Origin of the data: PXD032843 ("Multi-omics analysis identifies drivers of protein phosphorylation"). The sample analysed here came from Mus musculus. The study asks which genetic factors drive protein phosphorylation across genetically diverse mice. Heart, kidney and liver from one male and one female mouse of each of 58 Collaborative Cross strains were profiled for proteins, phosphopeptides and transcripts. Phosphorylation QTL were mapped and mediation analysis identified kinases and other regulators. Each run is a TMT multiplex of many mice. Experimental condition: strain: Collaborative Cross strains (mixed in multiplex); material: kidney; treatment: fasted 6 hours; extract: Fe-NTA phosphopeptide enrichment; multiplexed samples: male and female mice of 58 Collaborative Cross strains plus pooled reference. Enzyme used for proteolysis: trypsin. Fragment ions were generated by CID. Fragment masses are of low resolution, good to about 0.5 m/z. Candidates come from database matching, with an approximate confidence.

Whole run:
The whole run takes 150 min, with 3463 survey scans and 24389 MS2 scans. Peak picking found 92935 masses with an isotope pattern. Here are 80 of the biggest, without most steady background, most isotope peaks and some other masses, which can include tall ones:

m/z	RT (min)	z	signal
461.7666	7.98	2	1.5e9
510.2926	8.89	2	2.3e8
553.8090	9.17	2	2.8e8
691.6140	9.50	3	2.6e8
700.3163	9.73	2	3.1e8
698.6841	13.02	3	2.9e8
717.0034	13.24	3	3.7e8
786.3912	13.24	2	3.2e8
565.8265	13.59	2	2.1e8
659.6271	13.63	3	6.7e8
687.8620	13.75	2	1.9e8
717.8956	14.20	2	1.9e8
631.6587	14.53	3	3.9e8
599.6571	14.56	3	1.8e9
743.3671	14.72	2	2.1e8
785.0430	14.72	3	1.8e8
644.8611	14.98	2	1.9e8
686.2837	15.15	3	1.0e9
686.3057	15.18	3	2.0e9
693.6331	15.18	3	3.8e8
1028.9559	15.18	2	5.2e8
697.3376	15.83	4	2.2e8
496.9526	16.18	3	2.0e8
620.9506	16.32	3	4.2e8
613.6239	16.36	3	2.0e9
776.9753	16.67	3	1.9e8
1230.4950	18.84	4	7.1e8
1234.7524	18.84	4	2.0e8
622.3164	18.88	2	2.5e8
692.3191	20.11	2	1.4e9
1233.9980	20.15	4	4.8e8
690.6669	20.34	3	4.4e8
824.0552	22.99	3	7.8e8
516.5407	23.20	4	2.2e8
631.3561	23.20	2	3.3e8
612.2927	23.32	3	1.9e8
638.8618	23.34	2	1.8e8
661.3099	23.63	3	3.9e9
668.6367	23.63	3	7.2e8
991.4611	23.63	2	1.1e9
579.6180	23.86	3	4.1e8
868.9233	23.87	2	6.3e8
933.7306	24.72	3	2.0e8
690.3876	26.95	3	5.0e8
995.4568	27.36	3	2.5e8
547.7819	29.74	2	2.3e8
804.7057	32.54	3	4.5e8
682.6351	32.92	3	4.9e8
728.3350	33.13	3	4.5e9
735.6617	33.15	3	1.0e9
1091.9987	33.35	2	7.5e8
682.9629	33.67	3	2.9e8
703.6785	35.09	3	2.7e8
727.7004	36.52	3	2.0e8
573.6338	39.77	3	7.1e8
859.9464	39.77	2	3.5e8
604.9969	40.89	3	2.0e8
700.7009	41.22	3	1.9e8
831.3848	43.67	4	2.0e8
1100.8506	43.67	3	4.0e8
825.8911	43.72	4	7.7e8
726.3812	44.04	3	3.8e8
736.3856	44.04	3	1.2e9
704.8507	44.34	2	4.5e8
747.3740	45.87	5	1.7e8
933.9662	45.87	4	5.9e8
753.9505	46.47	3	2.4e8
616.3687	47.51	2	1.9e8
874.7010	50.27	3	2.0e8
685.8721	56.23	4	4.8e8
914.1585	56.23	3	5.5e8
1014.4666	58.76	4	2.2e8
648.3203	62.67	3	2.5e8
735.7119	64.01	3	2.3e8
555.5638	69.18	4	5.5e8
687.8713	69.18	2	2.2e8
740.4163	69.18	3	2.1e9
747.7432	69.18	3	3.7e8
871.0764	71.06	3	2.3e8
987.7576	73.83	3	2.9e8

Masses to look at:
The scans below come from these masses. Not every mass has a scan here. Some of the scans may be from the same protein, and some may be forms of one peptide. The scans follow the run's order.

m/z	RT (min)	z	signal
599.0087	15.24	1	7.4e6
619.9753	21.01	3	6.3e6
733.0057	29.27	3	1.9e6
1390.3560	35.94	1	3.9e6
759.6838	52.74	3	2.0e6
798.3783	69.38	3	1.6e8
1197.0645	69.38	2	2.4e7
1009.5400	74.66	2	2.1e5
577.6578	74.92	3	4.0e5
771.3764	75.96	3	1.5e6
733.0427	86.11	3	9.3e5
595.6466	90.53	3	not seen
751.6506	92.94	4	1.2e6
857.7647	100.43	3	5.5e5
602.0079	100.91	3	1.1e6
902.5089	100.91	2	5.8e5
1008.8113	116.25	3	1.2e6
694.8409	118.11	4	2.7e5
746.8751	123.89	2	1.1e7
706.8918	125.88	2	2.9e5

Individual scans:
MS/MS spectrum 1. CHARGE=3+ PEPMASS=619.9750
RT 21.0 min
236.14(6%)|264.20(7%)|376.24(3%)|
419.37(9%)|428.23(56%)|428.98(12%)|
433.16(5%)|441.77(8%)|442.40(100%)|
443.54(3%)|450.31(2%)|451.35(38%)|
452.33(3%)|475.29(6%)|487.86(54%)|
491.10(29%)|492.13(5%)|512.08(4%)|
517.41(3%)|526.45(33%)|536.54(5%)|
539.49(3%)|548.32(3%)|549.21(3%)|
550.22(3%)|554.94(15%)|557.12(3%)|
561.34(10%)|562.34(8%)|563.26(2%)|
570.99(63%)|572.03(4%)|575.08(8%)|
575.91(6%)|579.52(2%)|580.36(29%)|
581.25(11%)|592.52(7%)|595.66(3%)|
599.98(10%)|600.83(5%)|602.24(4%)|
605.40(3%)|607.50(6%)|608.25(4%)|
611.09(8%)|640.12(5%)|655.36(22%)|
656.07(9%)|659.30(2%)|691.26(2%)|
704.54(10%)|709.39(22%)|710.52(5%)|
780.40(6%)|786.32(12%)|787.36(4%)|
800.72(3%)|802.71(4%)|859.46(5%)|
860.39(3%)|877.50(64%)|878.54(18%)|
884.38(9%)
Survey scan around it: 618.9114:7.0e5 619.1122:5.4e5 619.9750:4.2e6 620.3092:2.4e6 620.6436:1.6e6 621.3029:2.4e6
Proposed peptide: [+304.2071]-ADEPS[+79.9663]PPAEEK[+304.2071]
Estimated probability: 99%
Source protein: General transcription factor 3C polypeptide 4 (Gtf3c4, Q8BMQ2)
Peak labels: 442.40 b6-H3PO4++ or b5++ | 877.50 y5 | 570.99 y8-H3PO4++ or y7++ | 487.86 y6++ | 451.35 y1 | 526.45 b8-H3PO4++ | 580.36 y2 | 655.36 b10-H3PO4++ | 709.39 y3 | 878.54 y5 M+1 | 786.32 b5-H3PO4 | 581.25 y2 M+1 | 704.54 b10++ | 884.38 b5 | 575.08 b8++ | 780.40 y4 | 710.52 y3 M+1 | 787.36 b5-H3PO4 M+1 | 452.33 y1 M+1 | 376.24 b1

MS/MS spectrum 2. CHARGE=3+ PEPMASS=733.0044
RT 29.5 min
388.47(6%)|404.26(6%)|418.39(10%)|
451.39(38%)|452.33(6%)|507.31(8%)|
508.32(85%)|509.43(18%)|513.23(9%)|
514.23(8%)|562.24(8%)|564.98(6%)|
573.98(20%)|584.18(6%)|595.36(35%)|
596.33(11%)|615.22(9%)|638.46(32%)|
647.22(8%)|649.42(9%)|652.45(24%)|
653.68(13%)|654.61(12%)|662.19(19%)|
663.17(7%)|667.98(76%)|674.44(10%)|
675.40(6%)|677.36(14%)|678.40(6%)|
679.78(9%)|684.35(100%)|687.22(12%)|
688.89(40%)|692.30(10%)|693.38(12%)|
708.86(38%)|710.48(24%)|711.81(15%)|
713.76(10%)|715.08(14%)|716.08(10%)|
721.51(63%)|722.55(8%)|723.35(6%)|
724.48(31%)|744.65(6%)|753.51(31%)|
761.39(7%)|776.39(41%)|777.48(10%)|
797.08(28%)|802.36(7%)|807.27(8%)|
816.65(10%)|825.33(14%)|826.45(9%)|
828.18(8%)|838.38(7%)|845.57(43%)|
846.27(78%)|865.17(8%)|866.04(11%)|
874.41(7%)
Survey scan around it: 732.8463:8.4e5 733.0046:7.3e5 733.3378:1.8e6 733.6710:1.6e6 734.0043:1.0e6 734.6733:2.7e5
Proposed peptide: [+304.2071]-DS[+79.9663]EGTVS[+79.9663]FLSDSGK[+304.2071]
Estimated probability: 30%
Also possible: [+304.2071]-DSEGTVS[+79.9663]FLS[+79.9663]DSGK[+304.2071] 15%; [+304.2071]-DSEGT[+79.9663]VS[+79.9663]FLSDSGK[+304.2071] 10%; [+304.2071]-DS[+79.9663]EGTVSFLS[+79.9663]DSGK[+304.2071] 5%
Source protein: cGMP-specific 3',5'-cyclic phosphodiesterase (Pde5a, Q8CG03), if the peptide is right
Peak labels, assuming the first: 508.32 y2 | 845.57 b12++ | 776.39 b5-H3PO4 | 451.39 y1 | 595.36 y3 | 710.48 y4 | 509.43 y2 M+1 | 693.38 y4-NH3 | 596.33 y3 M+1 | 777.48 b5-H3PO4 M+1 | 874.41 b5 | 452.33 y1 M+1

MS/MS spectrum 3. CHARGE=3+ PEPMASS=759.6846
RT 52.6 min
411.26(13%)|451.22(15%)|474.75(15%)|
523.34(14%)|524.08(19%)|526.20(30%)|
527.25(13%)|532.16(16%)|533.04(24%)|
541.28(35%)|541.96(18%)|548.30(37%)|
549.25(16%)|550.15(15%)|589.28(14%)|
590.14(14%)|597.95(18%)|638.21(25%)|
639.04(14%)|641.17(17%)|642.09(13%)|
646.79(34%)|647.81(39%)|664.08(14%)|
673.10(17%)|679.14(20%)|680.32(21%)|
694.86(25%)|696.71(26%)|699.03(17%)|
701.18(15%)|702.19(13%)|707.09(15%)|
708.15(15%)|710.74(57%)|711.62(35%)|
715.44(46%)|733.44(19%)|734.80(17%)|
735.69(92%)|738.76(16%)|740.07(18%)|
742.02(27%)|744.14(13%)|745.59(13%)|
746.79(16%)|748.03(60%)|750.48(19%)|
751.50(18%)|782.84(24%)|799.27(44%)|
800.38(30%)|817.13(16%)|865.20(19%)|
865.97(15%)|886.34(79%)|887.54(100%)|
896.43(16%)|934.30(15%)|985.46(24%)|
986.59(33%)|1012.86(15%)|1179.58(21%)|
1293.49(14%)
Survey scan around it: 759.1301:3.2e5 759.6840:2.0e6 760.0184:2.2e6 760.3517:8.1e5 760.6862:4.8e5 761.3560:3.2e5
Proposed peptide: [+304.2071]-SSSMS[+79.9663]SIDLVSASDDVHR
Estimated probability: 45%
Also possible: [+304.2071]-SSSMSS[+79.9663]IDLVSASDDVHR 20%; [+304.2071]-SS[+79.9663]SMSSIDLVSASDDVHR 10%; [+304.2071]-SSS[+79.9663]MSSIDLVSASDDVHR 10%
Source protein: Ceramide transfer protein (Cert1, Q9EQG9)
Peak labels, assuming the first: 886.34 y8 | 799.27 y7 | 647.81 b10-H3PO4++ | 646.79 b9++ | 526.20 y4 | 742.02 y14-H3PO4++ | 985.46 y9 | 1179.58 b8 | 597.95 b9-H3PO4++ | 740.07 b11++ | 641.17 y5 | 451.22 a2 | 664.08 y12++ | 527.25 y4 M+1 | 411.26 y3

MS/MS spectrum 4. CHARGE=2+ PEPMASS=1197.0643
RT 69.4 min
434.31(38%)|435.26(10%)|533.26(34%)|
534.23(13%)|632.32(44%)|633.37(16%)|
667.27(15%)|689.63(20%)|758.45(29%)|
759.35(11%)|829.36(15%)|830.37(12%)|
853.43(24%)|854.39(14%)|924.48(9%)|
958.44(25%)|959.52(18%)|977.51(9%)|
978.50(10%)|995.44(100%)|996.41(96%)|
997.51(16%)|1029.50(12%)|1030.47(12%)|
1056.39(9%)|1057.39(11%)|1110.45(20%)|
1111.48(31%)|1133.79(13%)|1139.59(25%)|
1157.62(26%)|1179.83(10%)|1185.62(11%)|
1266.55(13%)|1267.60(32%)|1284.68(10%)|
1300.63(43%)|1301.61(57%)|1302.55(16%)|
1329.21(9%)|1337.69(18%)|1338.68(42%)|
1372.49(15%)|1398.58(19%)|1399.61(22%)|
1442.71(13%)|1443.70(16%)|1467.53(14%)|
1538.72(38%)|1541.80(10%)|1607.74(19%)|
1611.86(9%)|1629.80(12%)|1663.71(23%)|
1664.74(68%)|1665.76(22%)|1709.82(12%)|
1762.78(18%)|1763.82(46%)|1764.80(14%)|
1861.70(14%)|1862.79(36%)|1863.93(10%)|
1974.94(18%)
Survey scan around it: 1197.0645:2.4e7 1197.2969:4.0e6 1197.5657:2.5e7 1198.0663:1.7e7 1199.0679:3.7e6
Proposed peptide: [+304.2071]-EVVGS[+79.9663]AEAGVDAASVSEEFR
Estimated probability: 99%
Source protein: Ovalbumin (SERPINB14, P01012, Gallus gallus), a common contaminant
Peak labels: 995.44 y9 | 632.32 b3 | 1300.63 b11-H3PO4 | 434.31 b1 | 533.26 b2 | 758.45 b5-H3PO4 | 958.44 b7-H3PO4 | 853.43 y7 | 1663.71 y17-H3PO4 | 1110.45 y10 | 1398.58 b11 | 1337.69 y13 | 959.52 b7-H3PO4 M+1 | 1762.78 y18-H3PO4 | 633.37 b3 M+1 | 829.36 b6-H3PO4 | 667.27 y5 | 854.39 y7 M+1 | 1442.71 b13-H3PO4 | 534.23 b2 M+1 | 1266.55 y12 | 1029.50 b8-H3PO4 | 759.35 b5-H3PO4 M+1 | 1185.62 b10-H3PO4 | 978.50 y9-NH3 | 435.26 b1 M+1 | 977.51 y9-H2O | 924.48 y8 | 1056.39 b7

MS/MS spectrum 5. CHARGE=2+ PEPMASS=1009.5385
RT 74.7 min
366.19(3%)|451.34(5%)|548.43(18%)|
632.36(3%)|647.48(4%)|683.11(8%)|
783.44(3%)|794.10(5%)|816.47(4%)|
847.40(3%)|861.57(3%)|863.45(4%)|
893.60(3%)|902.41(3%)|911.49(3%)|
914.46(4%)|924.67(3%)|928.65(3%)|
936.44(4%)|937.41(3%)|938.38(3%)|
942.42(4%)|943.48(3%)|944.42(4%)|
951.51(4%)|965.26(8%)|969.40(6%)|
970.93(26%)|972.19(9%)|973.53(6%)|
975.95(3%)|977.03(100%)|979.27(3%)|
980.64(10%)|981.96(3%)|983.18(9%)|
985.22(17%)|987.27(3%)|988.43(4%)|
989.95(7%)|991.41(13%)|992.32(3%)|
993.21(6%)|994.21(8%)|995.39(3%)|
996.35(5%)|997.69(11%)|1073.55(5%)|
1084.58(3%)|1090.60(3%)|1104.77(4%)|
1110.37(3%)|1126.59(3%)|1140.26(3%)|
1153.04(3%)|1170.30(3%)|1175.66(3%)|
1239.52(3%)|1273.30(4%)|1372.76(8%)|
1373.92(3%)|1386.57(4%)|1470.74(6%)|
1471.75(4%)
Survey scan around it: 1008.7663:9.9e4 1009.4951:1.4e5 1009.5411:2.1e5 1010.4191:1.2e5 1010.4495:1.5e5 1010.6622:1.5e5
Proposed peptide: [+304.2071]-LVDS[+79.9663]DGSLAEVPK[+304.2071]
Estimated probability: 90%
Source protein: Metalloreductase STEAP3 (Steap3, Q8CI59)
Peak labels: 548.43 y2 | 1372.76 b11-H3PO4 | 1470.74 b11 | 451.34 y1 | 1073.55 b8-H3PO4 | 816.47 b5-H3PO4 | 1104.77 y8 | 647.48 y3 | 914.46 b5 | 1471.75 b11 M+1 | 1386.57 y10 | 632.36 b3 | 847.40 y5 | 1373.92 b11-H3PO4 M+1

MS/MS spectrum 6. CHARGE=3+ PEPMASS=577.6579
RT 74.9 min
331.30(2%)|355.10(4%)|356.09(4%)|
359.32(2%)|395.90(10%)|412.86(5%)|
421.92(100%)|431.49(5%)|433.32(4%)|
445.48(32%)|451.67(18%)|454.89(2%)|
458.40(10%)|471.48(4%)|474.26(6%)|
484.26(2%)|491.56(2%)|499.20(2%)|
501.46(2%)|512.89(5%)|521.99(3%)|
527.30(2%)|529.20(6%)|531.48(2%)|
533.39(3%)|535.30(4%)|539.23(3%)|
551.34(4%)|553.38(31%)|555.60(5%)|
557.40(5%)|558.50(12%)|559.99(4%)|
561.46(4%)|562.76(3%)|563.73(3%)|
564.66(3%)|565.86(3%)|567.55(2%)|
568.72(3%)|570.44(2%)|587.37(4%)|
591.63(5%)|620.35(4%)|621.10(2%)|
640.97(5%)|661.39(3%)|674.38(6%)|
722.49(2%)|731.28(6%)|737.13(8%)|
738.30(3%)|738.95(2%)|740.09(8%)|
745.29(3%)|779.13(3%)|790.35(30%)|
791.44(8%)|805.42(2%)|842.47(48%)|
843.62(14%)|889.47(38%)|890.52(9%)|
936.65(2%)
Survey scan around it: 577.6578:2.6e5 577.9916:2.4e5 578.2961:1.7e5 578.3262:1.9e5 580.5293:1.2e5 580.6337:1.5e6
Proposed peptide: [+304.2071]-QLDEVPASIDALR
Estimated probability: 99%
Source protein: 2-Hydroxyacid oxidase 2 (Hao2, Q9NYQ2)
Peak labels: 421.92 y8++ | 842.47 y8 | 889.47 b5 | 445.48 b5++ | 790.35 b4 | 843.62 y8 M+1 | 395.90 b4++ | 890.52 b5 M+1 | 791.44 b4 M+1 | 474.26 y4 | 674.38 y6 | 433.32 b1 | 587.37 y5 | 661.39 b3

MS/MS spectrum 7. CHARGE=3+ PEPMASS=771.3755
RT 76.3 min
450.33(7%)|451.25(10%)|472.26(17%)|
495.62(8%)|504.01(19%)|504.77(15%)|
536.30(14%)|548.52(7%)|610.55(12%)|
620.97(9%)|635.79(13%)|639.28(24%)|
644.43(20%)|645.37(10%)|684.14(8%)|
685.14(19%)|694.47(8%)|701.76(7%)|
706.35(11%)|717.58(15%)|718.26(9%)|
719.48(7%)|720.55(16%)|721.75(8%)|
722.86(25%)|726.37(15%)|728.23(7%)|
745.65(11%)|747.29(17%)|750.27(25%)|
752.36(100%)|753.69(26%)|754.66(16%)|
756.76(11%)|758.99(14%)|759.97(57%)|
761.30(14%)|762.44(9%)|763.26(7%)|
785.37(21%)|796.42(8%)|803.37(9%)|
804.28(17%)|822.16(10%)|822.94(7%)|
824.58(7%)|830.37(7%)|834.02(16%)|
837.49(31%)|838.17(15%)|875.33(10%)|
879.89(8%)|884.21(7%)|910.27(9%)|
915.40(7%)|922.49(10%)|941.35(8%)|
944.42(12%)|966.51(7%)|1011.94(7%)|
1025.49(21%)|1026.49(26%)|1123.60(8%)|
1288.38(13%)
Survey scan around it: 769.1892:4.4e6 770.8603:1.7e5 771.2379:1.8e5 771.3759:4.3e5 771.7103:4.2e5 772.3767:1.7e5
Proposed peptide: [+304.2071]-STSIGSSTPVFSMSS[+79.9663]PISR
Estimated probability: 90%
Also possible: [+304.2071]-STSIGSSTPVFSMS[+79.9663]SPISR 5%
Source protein: Adhesion G protein-coupled receptor F5 (Adgrf5, G5E8Q8)
Peak labels, assuming the first: 837.49 b6 or b14++ | 750.27 b5 | 639.28 y5 | 1025.49 b8 | 644.43 y11++ | 685.14 b11++ | 472.26 y4 | 726.37 y6 | 944.42 y8 | 910.27 y17++

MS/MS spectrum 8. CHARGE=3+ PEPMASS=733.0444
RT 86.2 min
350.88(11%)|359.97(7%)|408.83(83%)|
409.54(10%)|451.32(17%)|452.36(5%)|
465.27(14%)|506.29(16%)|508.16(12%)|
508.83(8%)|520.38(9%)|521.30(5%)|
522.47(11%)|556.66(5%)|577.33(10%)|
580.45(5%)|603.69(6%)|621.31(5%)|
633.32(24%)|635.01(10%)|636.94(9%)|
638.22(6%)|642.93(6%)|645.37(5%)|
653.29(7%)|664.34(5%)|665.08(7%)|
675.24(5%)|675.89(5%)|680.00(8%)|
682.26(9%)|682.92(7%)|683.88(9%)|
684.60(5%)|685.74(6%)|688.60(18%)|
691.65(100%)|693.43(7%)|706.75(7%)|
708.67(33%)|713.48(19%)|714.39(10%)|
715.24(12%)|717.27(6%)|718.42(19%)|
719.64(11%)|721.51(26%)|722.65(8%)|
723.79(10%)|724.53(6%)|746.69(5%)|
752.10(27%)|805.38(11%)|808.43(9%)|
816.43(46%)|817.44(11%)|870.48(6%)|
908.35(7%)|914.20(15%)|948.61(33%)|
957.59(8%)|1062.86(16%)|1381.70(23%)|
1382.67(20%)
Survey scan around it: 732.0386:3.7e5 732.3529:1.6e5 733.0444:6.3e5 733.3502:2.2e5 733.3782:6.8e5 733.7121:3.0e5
Proposed peptide: [+304.2071]-VFGIGDC[+57.0215]TNLPTS[+79.9663]K[+304.2071]
Estimated probability: 80%
Also possible: [+304.2071]-VFGIGDC[+57.0215]TNLPT[+79.9663]SK[+304.2071] 15%
Source protein: Sulfide:quinone oxidoreductase, mitochondrial (Sqor, Q9R112)
Peak labels, assuming the first: 691.65 b10++ | 408.83 y4++ | 816.43 y4 | 721.51 b4 | 1381.70 b10 | 1382.67 b10 M+1 | 718.42 y4-H3PO4 | 451.32 y1 | 465.27 y5++ | 817.44 y4 M+1 | 522.47 y6++ | 635.01 b9++ | 520.38 y2-H3PO4 | 722.65 b4 M+1 | 693.43 a4 | 653.29 y8++ | 452.36 y1 M+1 | 746.69 y11-H3PO4++ | 580.45 a3 | 621.31 y3-H3PO4

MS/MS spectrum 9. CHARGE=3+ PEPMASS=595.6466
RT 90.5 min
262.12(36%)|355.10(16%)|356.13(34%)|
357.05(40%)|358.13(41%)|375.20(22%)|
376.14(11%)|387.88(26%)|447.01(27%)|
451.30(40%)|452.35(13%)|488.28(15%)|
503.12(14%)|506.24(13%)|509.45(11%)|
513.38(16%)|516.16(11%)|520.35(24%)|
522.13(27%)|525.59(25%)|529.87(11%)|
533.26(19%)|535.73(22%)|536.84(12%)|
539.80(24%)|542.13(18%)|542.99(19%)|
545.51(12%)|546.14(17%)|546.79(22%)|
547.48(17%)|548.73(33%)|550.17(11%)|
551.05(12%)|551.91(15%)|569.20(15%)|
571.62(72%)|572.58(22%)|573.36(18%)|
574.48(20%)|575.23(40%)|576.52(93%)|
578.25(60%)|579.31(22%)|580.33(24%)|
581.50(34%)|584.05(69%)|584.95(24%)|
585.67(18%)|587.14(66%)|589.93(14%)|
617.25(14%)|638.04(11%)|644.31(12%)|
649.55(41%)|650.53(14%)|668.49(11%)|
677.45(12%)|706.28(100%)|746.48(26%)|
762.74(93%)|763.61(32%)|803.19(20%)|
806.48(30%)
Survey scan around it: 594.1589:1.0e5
Proposed peptide: [+304.2071]-LDFTEEEELLSR
Estimated probability: 90%
Source protein: Acylcarnitine hydrolase (Ces2c, Q91WG0)
Peak labels: 706.28 b9++ | 762.74 b10++ | 649.55 b8++ | 262.12 y2 | 746.48 y6 | 520.35 b6++ | 375.20 y3 | 533.26 b2 | 488.28 y4 | 589.93 prec-H2O+++ | 617.25 y5

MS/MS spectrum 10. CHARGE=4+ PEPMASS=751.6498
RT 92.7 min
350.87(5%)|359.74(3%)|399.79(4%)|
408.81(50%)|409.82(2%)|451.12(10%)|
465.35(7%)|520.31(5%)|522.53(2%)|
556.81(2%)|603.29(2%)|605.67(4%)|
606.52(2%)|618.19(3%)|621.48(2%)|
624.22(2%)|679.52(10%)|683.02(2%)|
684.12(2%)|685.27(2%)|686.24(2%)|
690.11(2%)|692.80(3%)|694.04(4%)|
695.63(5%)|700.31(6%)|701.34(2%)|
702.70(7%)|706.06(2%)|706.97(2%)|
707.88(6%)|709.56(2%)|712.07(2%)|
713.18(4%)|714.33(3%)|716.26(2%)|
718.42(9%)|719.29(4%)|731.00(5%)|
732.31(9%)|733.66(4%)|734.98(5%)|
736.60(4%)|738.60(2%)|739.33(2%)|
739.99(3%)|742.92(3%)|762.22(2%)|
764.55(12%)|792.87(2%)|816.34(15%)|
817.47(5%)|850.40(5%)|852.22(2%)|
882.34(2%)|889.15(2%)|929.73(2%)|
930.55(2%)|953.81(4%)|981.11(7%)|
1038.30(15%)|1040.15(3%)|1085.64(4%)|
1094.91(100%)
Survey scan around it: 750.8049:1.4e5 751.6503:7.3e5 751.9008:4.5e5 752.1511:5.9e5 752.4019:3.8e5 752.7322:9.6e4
Proposed peptide: [+304.2071]-K[+304.2071]YPNVFGIGDC[+57.0215]TNLPTS[+79.9663]K[+304.2071]
Estimated probability: 90%
Also possible: [+304.2071]-K[+304.2071]YPNVFGIGDC[+57.0215]TNLPT[+79.9663]SK[+304.2071] 5%
Source protein: Sulfide:quinone oxidoreductase, mitochondrial (Sqor, Q9R112)
Peak labels, assuming the first: 1094.91 b14++ | 408.81 y4++ | 1038.30 b13++ | 816.34 y4 | 764.55 b8++ | 679.52 b6++ | 451.12 y1 or b2++ | 718.42 y4-H3PO4 | 981.11 b12++ | 817.47 y4 M+1 | 520.31 y2-H3PO4 | 359.74 y4-H3PO4++ | 618.19 y2 | 621.48 y3-H3PO4

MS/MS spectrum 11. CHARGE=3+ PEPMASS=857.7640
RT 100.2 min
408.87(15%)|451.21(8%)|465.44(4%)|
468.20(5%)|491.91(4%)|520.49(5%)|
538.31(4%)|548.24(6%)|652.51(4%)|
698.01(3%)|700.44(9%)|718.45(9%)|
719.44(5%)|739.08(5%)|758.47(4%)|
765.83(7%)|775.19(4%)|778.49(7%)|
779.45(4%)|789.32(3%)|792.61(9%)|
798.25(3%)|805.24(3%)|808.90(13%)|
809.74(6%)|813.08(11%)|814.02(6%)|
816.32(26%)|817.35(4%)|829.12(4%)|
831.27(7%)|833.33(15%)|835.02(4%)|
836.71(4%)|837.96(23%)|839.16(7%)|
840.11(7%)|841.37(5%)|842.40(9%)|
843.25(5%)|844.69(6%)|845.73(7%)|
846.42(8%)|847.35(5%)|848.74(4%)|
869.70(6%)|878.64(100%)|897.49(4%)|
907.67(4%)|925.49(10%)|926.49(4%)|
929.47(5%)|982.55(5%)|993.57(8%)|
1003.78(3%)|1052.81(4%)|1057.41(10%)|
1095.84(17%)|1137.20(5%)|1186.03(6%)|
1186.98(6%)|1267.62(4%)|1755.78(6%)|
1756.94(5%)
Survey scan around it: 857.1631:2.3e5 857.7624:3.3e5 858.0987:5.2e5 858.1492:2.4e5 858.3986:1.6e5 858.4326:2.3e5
Relative to scan 10, the neutral mass is about 432.30 Da lighter. The peaks in common include that scan's y4 and y4++. Shifted by that mass, divided by the ion's charge: that scan's b14++ to 878.64 (b13++ here).
Proposed peptide: [+304.2071]-YPNVFGIGDC[+57.0215]TNLPTS[+79.9663]K[+304.2071]
Estimated probability: 55%
Also possible: [+304.2071]-YPNVFGIGDC[+57.0215]TNLPT[+79.9663]SK[+304.2071] 45%
Source protein: Sulfide:quinone oxidoreductase, mitochondrial (Sqor, Q9R112)
Peak labels, assuming the first: 878.64 b13++ | 816.32 y4 | 1095.84 b7 | 408.87 y4++ | 813.08 b12-H2O++ | 925.49 b5 | 718.45 y4-H3PO4 | 451.21 y1 | 778.49 b4 | 1755.78 b13 | 739.08 y10++ | 468.20 b1 | 520.49 y2-H3PO4 | 929.47 y5 | 1756.94 b13 M+1 | 982.55 b6 | 465.44 y5++ | 926.49 b5 M+1 | 817.35 y4 M+1 | 779.45 b4 M+1 | 1267.62 b9

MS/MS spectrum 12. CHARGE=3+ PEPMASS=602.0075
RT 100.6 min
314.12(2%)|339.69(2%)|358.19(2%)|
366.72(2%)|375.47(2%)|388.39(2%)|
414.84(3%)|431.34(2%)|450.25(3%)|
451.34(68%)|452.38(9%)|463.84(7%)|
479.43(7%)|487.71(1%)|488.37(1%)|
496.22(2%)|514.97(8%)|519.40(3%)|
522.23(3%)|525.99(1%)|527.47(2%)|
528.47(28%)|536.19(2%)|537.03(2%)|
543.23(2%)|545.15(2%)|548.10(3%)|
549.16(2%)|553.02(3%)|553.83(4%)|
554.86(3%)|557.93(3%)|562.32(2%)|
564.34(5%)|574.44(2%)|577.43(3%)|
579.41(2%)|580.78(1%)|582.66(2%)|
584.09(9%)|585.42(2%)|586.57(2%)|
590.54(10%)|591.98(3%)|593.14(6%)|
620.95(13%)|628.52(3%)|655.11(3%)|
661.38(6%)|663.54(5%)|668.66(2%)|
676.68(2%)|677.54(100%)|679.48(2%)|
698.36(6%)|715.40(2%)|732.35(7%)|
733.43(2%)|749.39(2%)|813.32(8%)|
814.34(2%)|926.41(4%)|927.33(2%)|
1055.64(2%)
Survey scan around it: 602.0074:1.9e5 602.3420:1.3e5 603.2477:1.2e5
Proposed peptide: [+304.2071]-S[+79.9663]LLDLEANIK[+304.2071]
Estimated probability: 99%
Source protein: 2-Hydroxyacid oxidase 2 (Hao2, Q9NYQ2)
Peak labels: 677.54 b9++ | 451.34 y1 | 528.47 b6++ | 620.95 b8++ | 452.38 y1 M+1 | 813.32 b4 | 514.97 b7-H3PO4++ | 463.84 b5++ | 479.43 b6-H3PO4++ | 661.38 y3-NH3 | 698.36 b3 | 564.34 y2 | 926.41 b5 | 553.83 y7++ | 628.52 b9-H3PO4++ | 414.84 b5-H3PO4++ | 749.39 y4 | 814.34 b4 M+1 | 715.40 b4-H3PO4 | 927.33 b5 M+1

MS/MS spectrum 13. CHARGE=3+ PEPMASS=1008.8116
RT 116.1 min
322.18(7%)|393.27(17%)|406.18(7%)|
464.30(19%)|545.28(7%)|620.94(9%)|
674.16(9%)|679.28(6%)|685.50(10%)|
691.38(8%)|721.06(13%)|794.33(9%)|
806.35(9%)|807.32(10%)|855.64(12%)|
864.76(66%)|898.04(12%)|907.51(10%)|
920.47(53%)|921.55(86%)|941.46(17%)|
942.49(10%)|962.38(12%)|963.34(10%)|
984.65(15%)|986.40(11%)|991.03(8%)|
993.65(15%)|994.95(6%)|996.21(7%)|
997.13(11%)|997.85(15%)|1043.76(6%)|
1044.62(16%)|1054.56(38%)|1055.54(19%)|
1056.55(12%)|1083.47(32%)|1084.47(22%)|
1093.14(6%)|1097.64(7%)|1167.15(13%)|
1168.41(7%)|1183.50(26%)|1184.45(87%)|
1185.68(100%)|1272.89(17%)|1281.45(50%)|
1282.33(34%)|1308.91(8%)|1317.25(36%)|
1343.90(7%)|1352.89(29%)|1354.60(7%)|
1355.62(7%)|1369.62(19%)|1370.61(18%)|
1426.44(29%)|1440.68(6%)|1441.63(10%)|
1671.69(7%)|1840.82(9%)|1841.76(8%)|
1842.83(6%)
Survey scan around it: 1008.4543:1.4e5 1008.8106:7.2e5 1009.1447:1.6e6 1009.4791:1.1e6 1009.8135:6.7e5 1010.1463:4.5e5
Proposed peptide: [+304.2071]-TSWDFIEGEADDGITYNDNLAAFR
Estimated probability: 99%
Source protein: 2-Hydroxyacid oxidase 2 (Hao2, Q9NYQ2)
Peak labels: 1184.45 y10 | 921.55 y17++ | 864.76 b13++ | 920.47 y8 | 1281.45 b20++ | 1054.56 b6 | 1083.47 y9 | 1183.50 b7 | 1084.47 y9 M+1 | 464.30 y4 | 1055.54 b6 M+1 | 1369.62 b9 | 1370.61 b9 M+1 | 941.46 b5 | 393.27 y3 | 721.06 b10++ | 962.38 b15-H2O++ | 855.64 b13-H2O++ | 986.40 y18++ | 685.50 b9++ | 942.49 b5 M+1 | 806.35 y7 | 620.94 b8++ | 1840.82 b14 | 794.33 b4 | 691.38 y6 | 406.18 b1 | 1355.62 y12 M+1 | 322.18 y2 | 1354.60 y12 | 679.28 b3 | 1440.68 b10

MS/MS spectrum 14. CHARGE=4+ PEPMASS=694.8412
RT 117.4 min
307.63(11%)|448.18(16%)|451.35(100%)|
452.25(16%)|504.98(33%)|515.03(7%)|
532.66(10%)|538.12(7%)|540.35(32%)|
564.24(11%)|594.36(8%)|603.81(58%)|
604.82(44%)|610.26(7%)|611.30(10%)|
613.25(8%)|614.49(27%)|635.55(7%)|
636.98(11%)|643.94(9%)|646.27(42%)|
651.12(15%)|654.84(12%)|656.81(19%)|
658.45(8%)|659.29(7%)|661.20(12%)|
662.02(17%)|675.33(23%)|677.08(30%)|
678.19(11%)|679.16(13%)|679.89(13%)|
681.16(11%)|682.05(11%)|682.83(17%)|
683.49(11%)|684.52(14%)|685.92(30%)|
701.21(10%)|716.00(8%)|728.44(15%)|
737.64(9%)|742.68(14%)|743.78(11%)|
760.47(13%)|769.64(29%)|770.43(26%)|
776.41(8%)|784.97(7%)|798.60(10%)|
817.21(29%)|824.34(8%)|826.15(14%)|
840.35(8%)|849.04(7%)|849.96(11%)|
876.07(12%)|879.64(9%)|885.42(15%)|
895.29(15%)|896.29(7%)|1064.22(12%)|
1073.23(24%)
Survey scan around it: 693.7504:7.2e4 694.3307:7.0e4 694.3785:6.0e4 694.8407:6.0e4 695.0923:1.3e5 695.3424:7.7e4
Proposed peptide: [+304.2071]-AAFDDAIAELDTLS[+79.9663]EESYK[+304.2071]
Estimated probability: 70%
Also possible: [+304.2071]-AAFDDAIAELDTLSEES[+79.9663]YK[+304.2071] 20%; [+304.2071]-AAFDDAIAELDT[+79.9663]LSEESYK[+304.2071] 10%
Source protein: 14-3-3 protein epsilon (Ywhae, P62259)
Peak labels, assuming the first: 451.35 y1 | 504.98 b7++ | 540.35 b8++ | 769.64 b12++ | 614.49 y2 | 1073.23 b17-H2O++ | 452.25 y1 M+1 | 728.44 y9++ | 895.29 b6 | 826.15 b13++ | 683.49 y3-H2O | 824.34 b5 | 594.36 b3 | 896.29 b6 M+1 | 515.03 y6-H3PO4++ | 784.97 y10++

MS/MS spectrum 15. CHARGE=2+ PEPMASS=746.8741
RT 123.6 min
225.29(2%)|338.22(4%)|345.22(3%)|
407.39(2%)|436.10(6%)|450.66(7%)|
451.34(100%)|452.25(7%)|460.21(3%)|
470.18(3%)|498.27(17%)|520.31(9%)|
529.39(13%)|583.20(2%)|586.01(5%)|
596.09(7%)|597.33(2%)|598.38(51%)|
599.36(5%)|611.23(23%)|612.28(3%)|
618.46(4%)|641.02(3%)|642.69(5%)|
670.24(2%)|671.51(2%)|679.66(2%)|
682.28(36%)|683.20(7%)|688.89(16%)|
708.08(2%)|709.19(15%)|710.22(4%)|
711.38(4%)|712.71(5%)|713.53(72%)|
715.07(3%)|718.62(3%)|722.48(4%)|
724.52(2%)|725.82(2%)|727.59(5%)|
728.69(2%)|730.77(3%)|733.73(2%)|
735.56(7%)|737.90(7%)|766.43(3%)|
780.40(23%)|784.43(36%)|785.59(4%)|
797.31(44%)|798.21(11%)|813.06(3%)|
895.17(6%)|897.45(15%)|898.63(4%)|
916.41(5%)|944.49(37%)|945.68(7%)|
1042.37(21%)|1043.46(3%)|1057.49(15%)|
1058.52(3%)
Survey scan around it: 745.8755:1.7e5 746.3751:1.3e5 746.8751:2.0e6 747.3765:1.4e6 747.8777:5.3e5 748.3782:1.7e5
Proposed peptide: [+42.0106]-S[+79.9663]LLC[+57.0215]LADFK[+304.2071]
Estimated probability: 99%
Source protein: 2-Hydroxyacid oxidase 2 (Hao2, Q9NYQ2)
Peak labels: 451.34 y1 | 713.53 y3 | 598.38 y2 | 797.31 b7-H3PO4 | 944.49 b8-H3PO4 | 784.43 y4 | 682.28 b6-H3PO4 | 780.40 b6 | 611.23 b5-H3PO4 | 1042.37 b8 | 498.27 b4-H3PO4 | 709.19 b5 | 1057.49 y6 | 897.45 y5 | 529.39 y6++ | 798.21 b7-H3PO4 M+1 | 520.31 y6-H2O++ | 452.25 y1 M+1 | 596.09 b4 | 683.20 b6-H3PO4 M+1 | 945.68 b8-H3PO4 M+1 | 436.10 b3 | 599.36 y2 M+1 | 785.59 y4 M+1 | 710.22 b5 M+1 | 338.22 b3-H3PO4 | 898.63 y5 M+1 | 1058.52 y6 M+1 | 1043.46 b8 M+1 | 612.28 b5-H3PO4 M+1 | 766.43 y4-H2O | 225.29 b2-H3PO4

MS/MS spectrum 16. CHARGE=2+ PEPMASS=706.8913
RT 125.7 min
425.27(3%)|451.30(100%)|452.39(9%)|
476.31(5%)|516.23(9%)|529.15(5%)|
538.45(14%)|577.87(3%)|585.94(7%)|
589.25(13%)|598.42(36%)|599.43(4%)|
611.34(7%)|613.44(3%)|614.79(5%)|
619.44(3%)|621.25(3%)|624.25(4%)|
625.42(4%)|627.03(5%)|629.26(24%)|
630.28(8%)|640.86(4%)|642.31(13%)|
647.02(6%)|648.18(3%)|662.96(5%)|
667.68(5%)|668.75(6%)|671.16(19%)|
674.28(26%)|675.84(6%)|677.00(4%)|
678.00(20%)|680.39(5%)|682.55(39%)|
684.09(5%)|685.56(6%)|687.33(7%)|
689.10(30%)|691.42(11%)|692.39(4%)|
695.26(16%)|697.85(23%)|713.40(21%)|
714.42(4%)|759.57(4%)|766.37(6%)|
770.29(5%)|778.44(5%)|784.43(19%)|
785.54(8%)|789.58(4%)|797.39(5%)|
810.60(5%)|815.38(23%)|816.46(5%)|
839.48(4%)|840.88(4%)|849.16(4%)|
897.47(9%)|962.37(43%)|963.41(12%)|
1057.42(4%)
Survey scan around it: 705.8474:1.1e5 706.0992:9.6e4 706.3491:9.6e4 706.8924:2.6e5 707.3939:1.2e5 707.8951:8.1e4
Compared with scan 15, this peptide measures about 79.97 Da lighter. The peaks in common include scan 15's y1, y2, y3, y4 and y5. Moved by the same mass: that scan's b4 to 516.23, b5 to 629.26, b8 to 962.37.
Proposed peptide: [+42.0106]-SLLC[+57.0215]LADFK[+304.2071]
Estimated probability: 99%
Source protein: 2-Hydroxyacid oxidase 2 (Hao2, Q9NYQ2)
Peak labels: 451.30 y1 | 962.37 b8 | 598.42 y2 | 629.26 b5 | 697.85 prec-H2O++ | 815.38 b7 | 713.40 y3 | 784.43 y4 | 642.31 y8++ | 963.41 b8 M+1 | 452.39 y1 M+1 | 516.23 b4 | 897.47 y5 | 630.28 b5 M+1 | 785.54 y4 M+1 | 611.34 b5-H2O | 766.37 y4-H2O | 816.46 b7 M+1 | 797.39 b7-H2O | 714.42 y3 M+1 | 599.43 y2 M+1

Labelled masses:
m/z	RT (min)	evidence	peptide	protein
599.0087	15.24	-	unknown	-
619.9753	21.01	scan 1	[+304.2071]-ADEPS[+79.9663]PPAEEK[+304.2071]	Gtf3c4
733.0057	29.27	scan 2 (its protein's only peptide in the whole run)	[+304.2071]-DS[+79.9663]EGTVS[+79.9663]FLSDSGK[+304.2071] (only a guess)	Pde5a, if the peptide is right (rests on one peptide)
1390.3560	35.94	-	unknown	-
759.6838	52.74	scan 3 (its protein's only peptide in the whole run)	[+304.2071]-SSSMS[+79.9663]SIDLVSASDDVHR (site uncertain)	Cert1 (rests on one peptide)
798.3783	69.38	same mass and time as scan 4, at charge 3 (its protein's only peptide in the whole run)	[+304.2071]-EVVGS[+79.9663]AEAGVDAASVSEEFR	SERPINB14 of Gallus gallus, a contaminant (rests on one peptide)
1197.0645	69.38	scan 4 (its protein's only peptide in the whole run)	[+304.2071]-EVVGS[+79.9663]AEAGVDAASVSEEFR	SERPINB14 of Gallus gallus, a contaminant (rests on one peptide)
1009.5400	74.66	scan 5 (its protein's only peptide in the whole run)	[+304.2071]-LVDS[+79.9663]DGSLAEVPK[+304.2071]	Steap3 (rests on one peptide)
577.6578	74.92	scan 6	[+304.2071]-QLDEVPASIDALR	Hao2
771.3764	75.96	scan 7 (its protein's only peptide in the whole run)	[+304.2071]-STSIGSSTPVFSMSS[+79.9663]PISR (site uncertain)	Adgrf5 (rests on one peptide)
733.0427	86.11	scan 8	[+304.2071]-VFGIGDC[+57.0215]TNLPTS[+79.9663]K[+304.2071] (site uncertain)	Sqor
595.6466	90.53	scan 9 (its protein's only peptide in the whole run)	[+304.2071]-LDFTEEEELLSR	Ces2c (rests on one peptide)
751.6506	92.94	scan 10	[+304.2071]-K[+304.2071]YPNVFGIGDC[+57.0215]TNLPTS[+79.9663]K[+304.2071] (site uncertain)	Sqor
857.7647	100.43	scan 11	[+304.2071]-YPNVFGIGDC[+57.0215]TNLPTS[+79.9663]K[+304.2071] (site uncertain)	Sqor
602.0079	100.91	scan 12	[+304.2071]-S[+79.9663]LLDLEANIK[+304.2071]	Hao2
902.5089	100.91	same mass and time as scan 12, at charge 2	[+304.2071]-S[+79.9663]LLDLEANIK[+304.2071]	Hao2
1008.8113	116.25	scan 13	[+304.2071]-TSWDFIEGEADDGITYNDNLAAFR	Hao2
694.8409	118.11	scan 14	[+304.2071]-AAFDDAIAELDTLS[+79.9663]EESYK[+304.2071] (site uncertain)	Ywhae
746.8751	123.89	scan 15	[+42.0106]-S[+79.9663]LLC[+57.0215]LADFK[+304.2071]	Hao2
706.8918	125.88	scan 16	[+42.0106]-SLLC[+57.0215]LADFK[+304.2071]	Hao2

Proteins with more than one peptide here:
- Scans 6, 12, 13, 15 and 16: 4 peptides of 2-Hydroxyacid oxidase 2 (Hao2, Q9NYQ2). These scans cover residues 2-10, 20-43, 171-180 and 252-264 of its 353 residues.
- Scans 8, 10 and 11: 3 peptides of Sulfide:quinone oxidoreductase, mitochondrial (Sqor, Q9R112). These scans cover residues 327-344 of its 450 residues.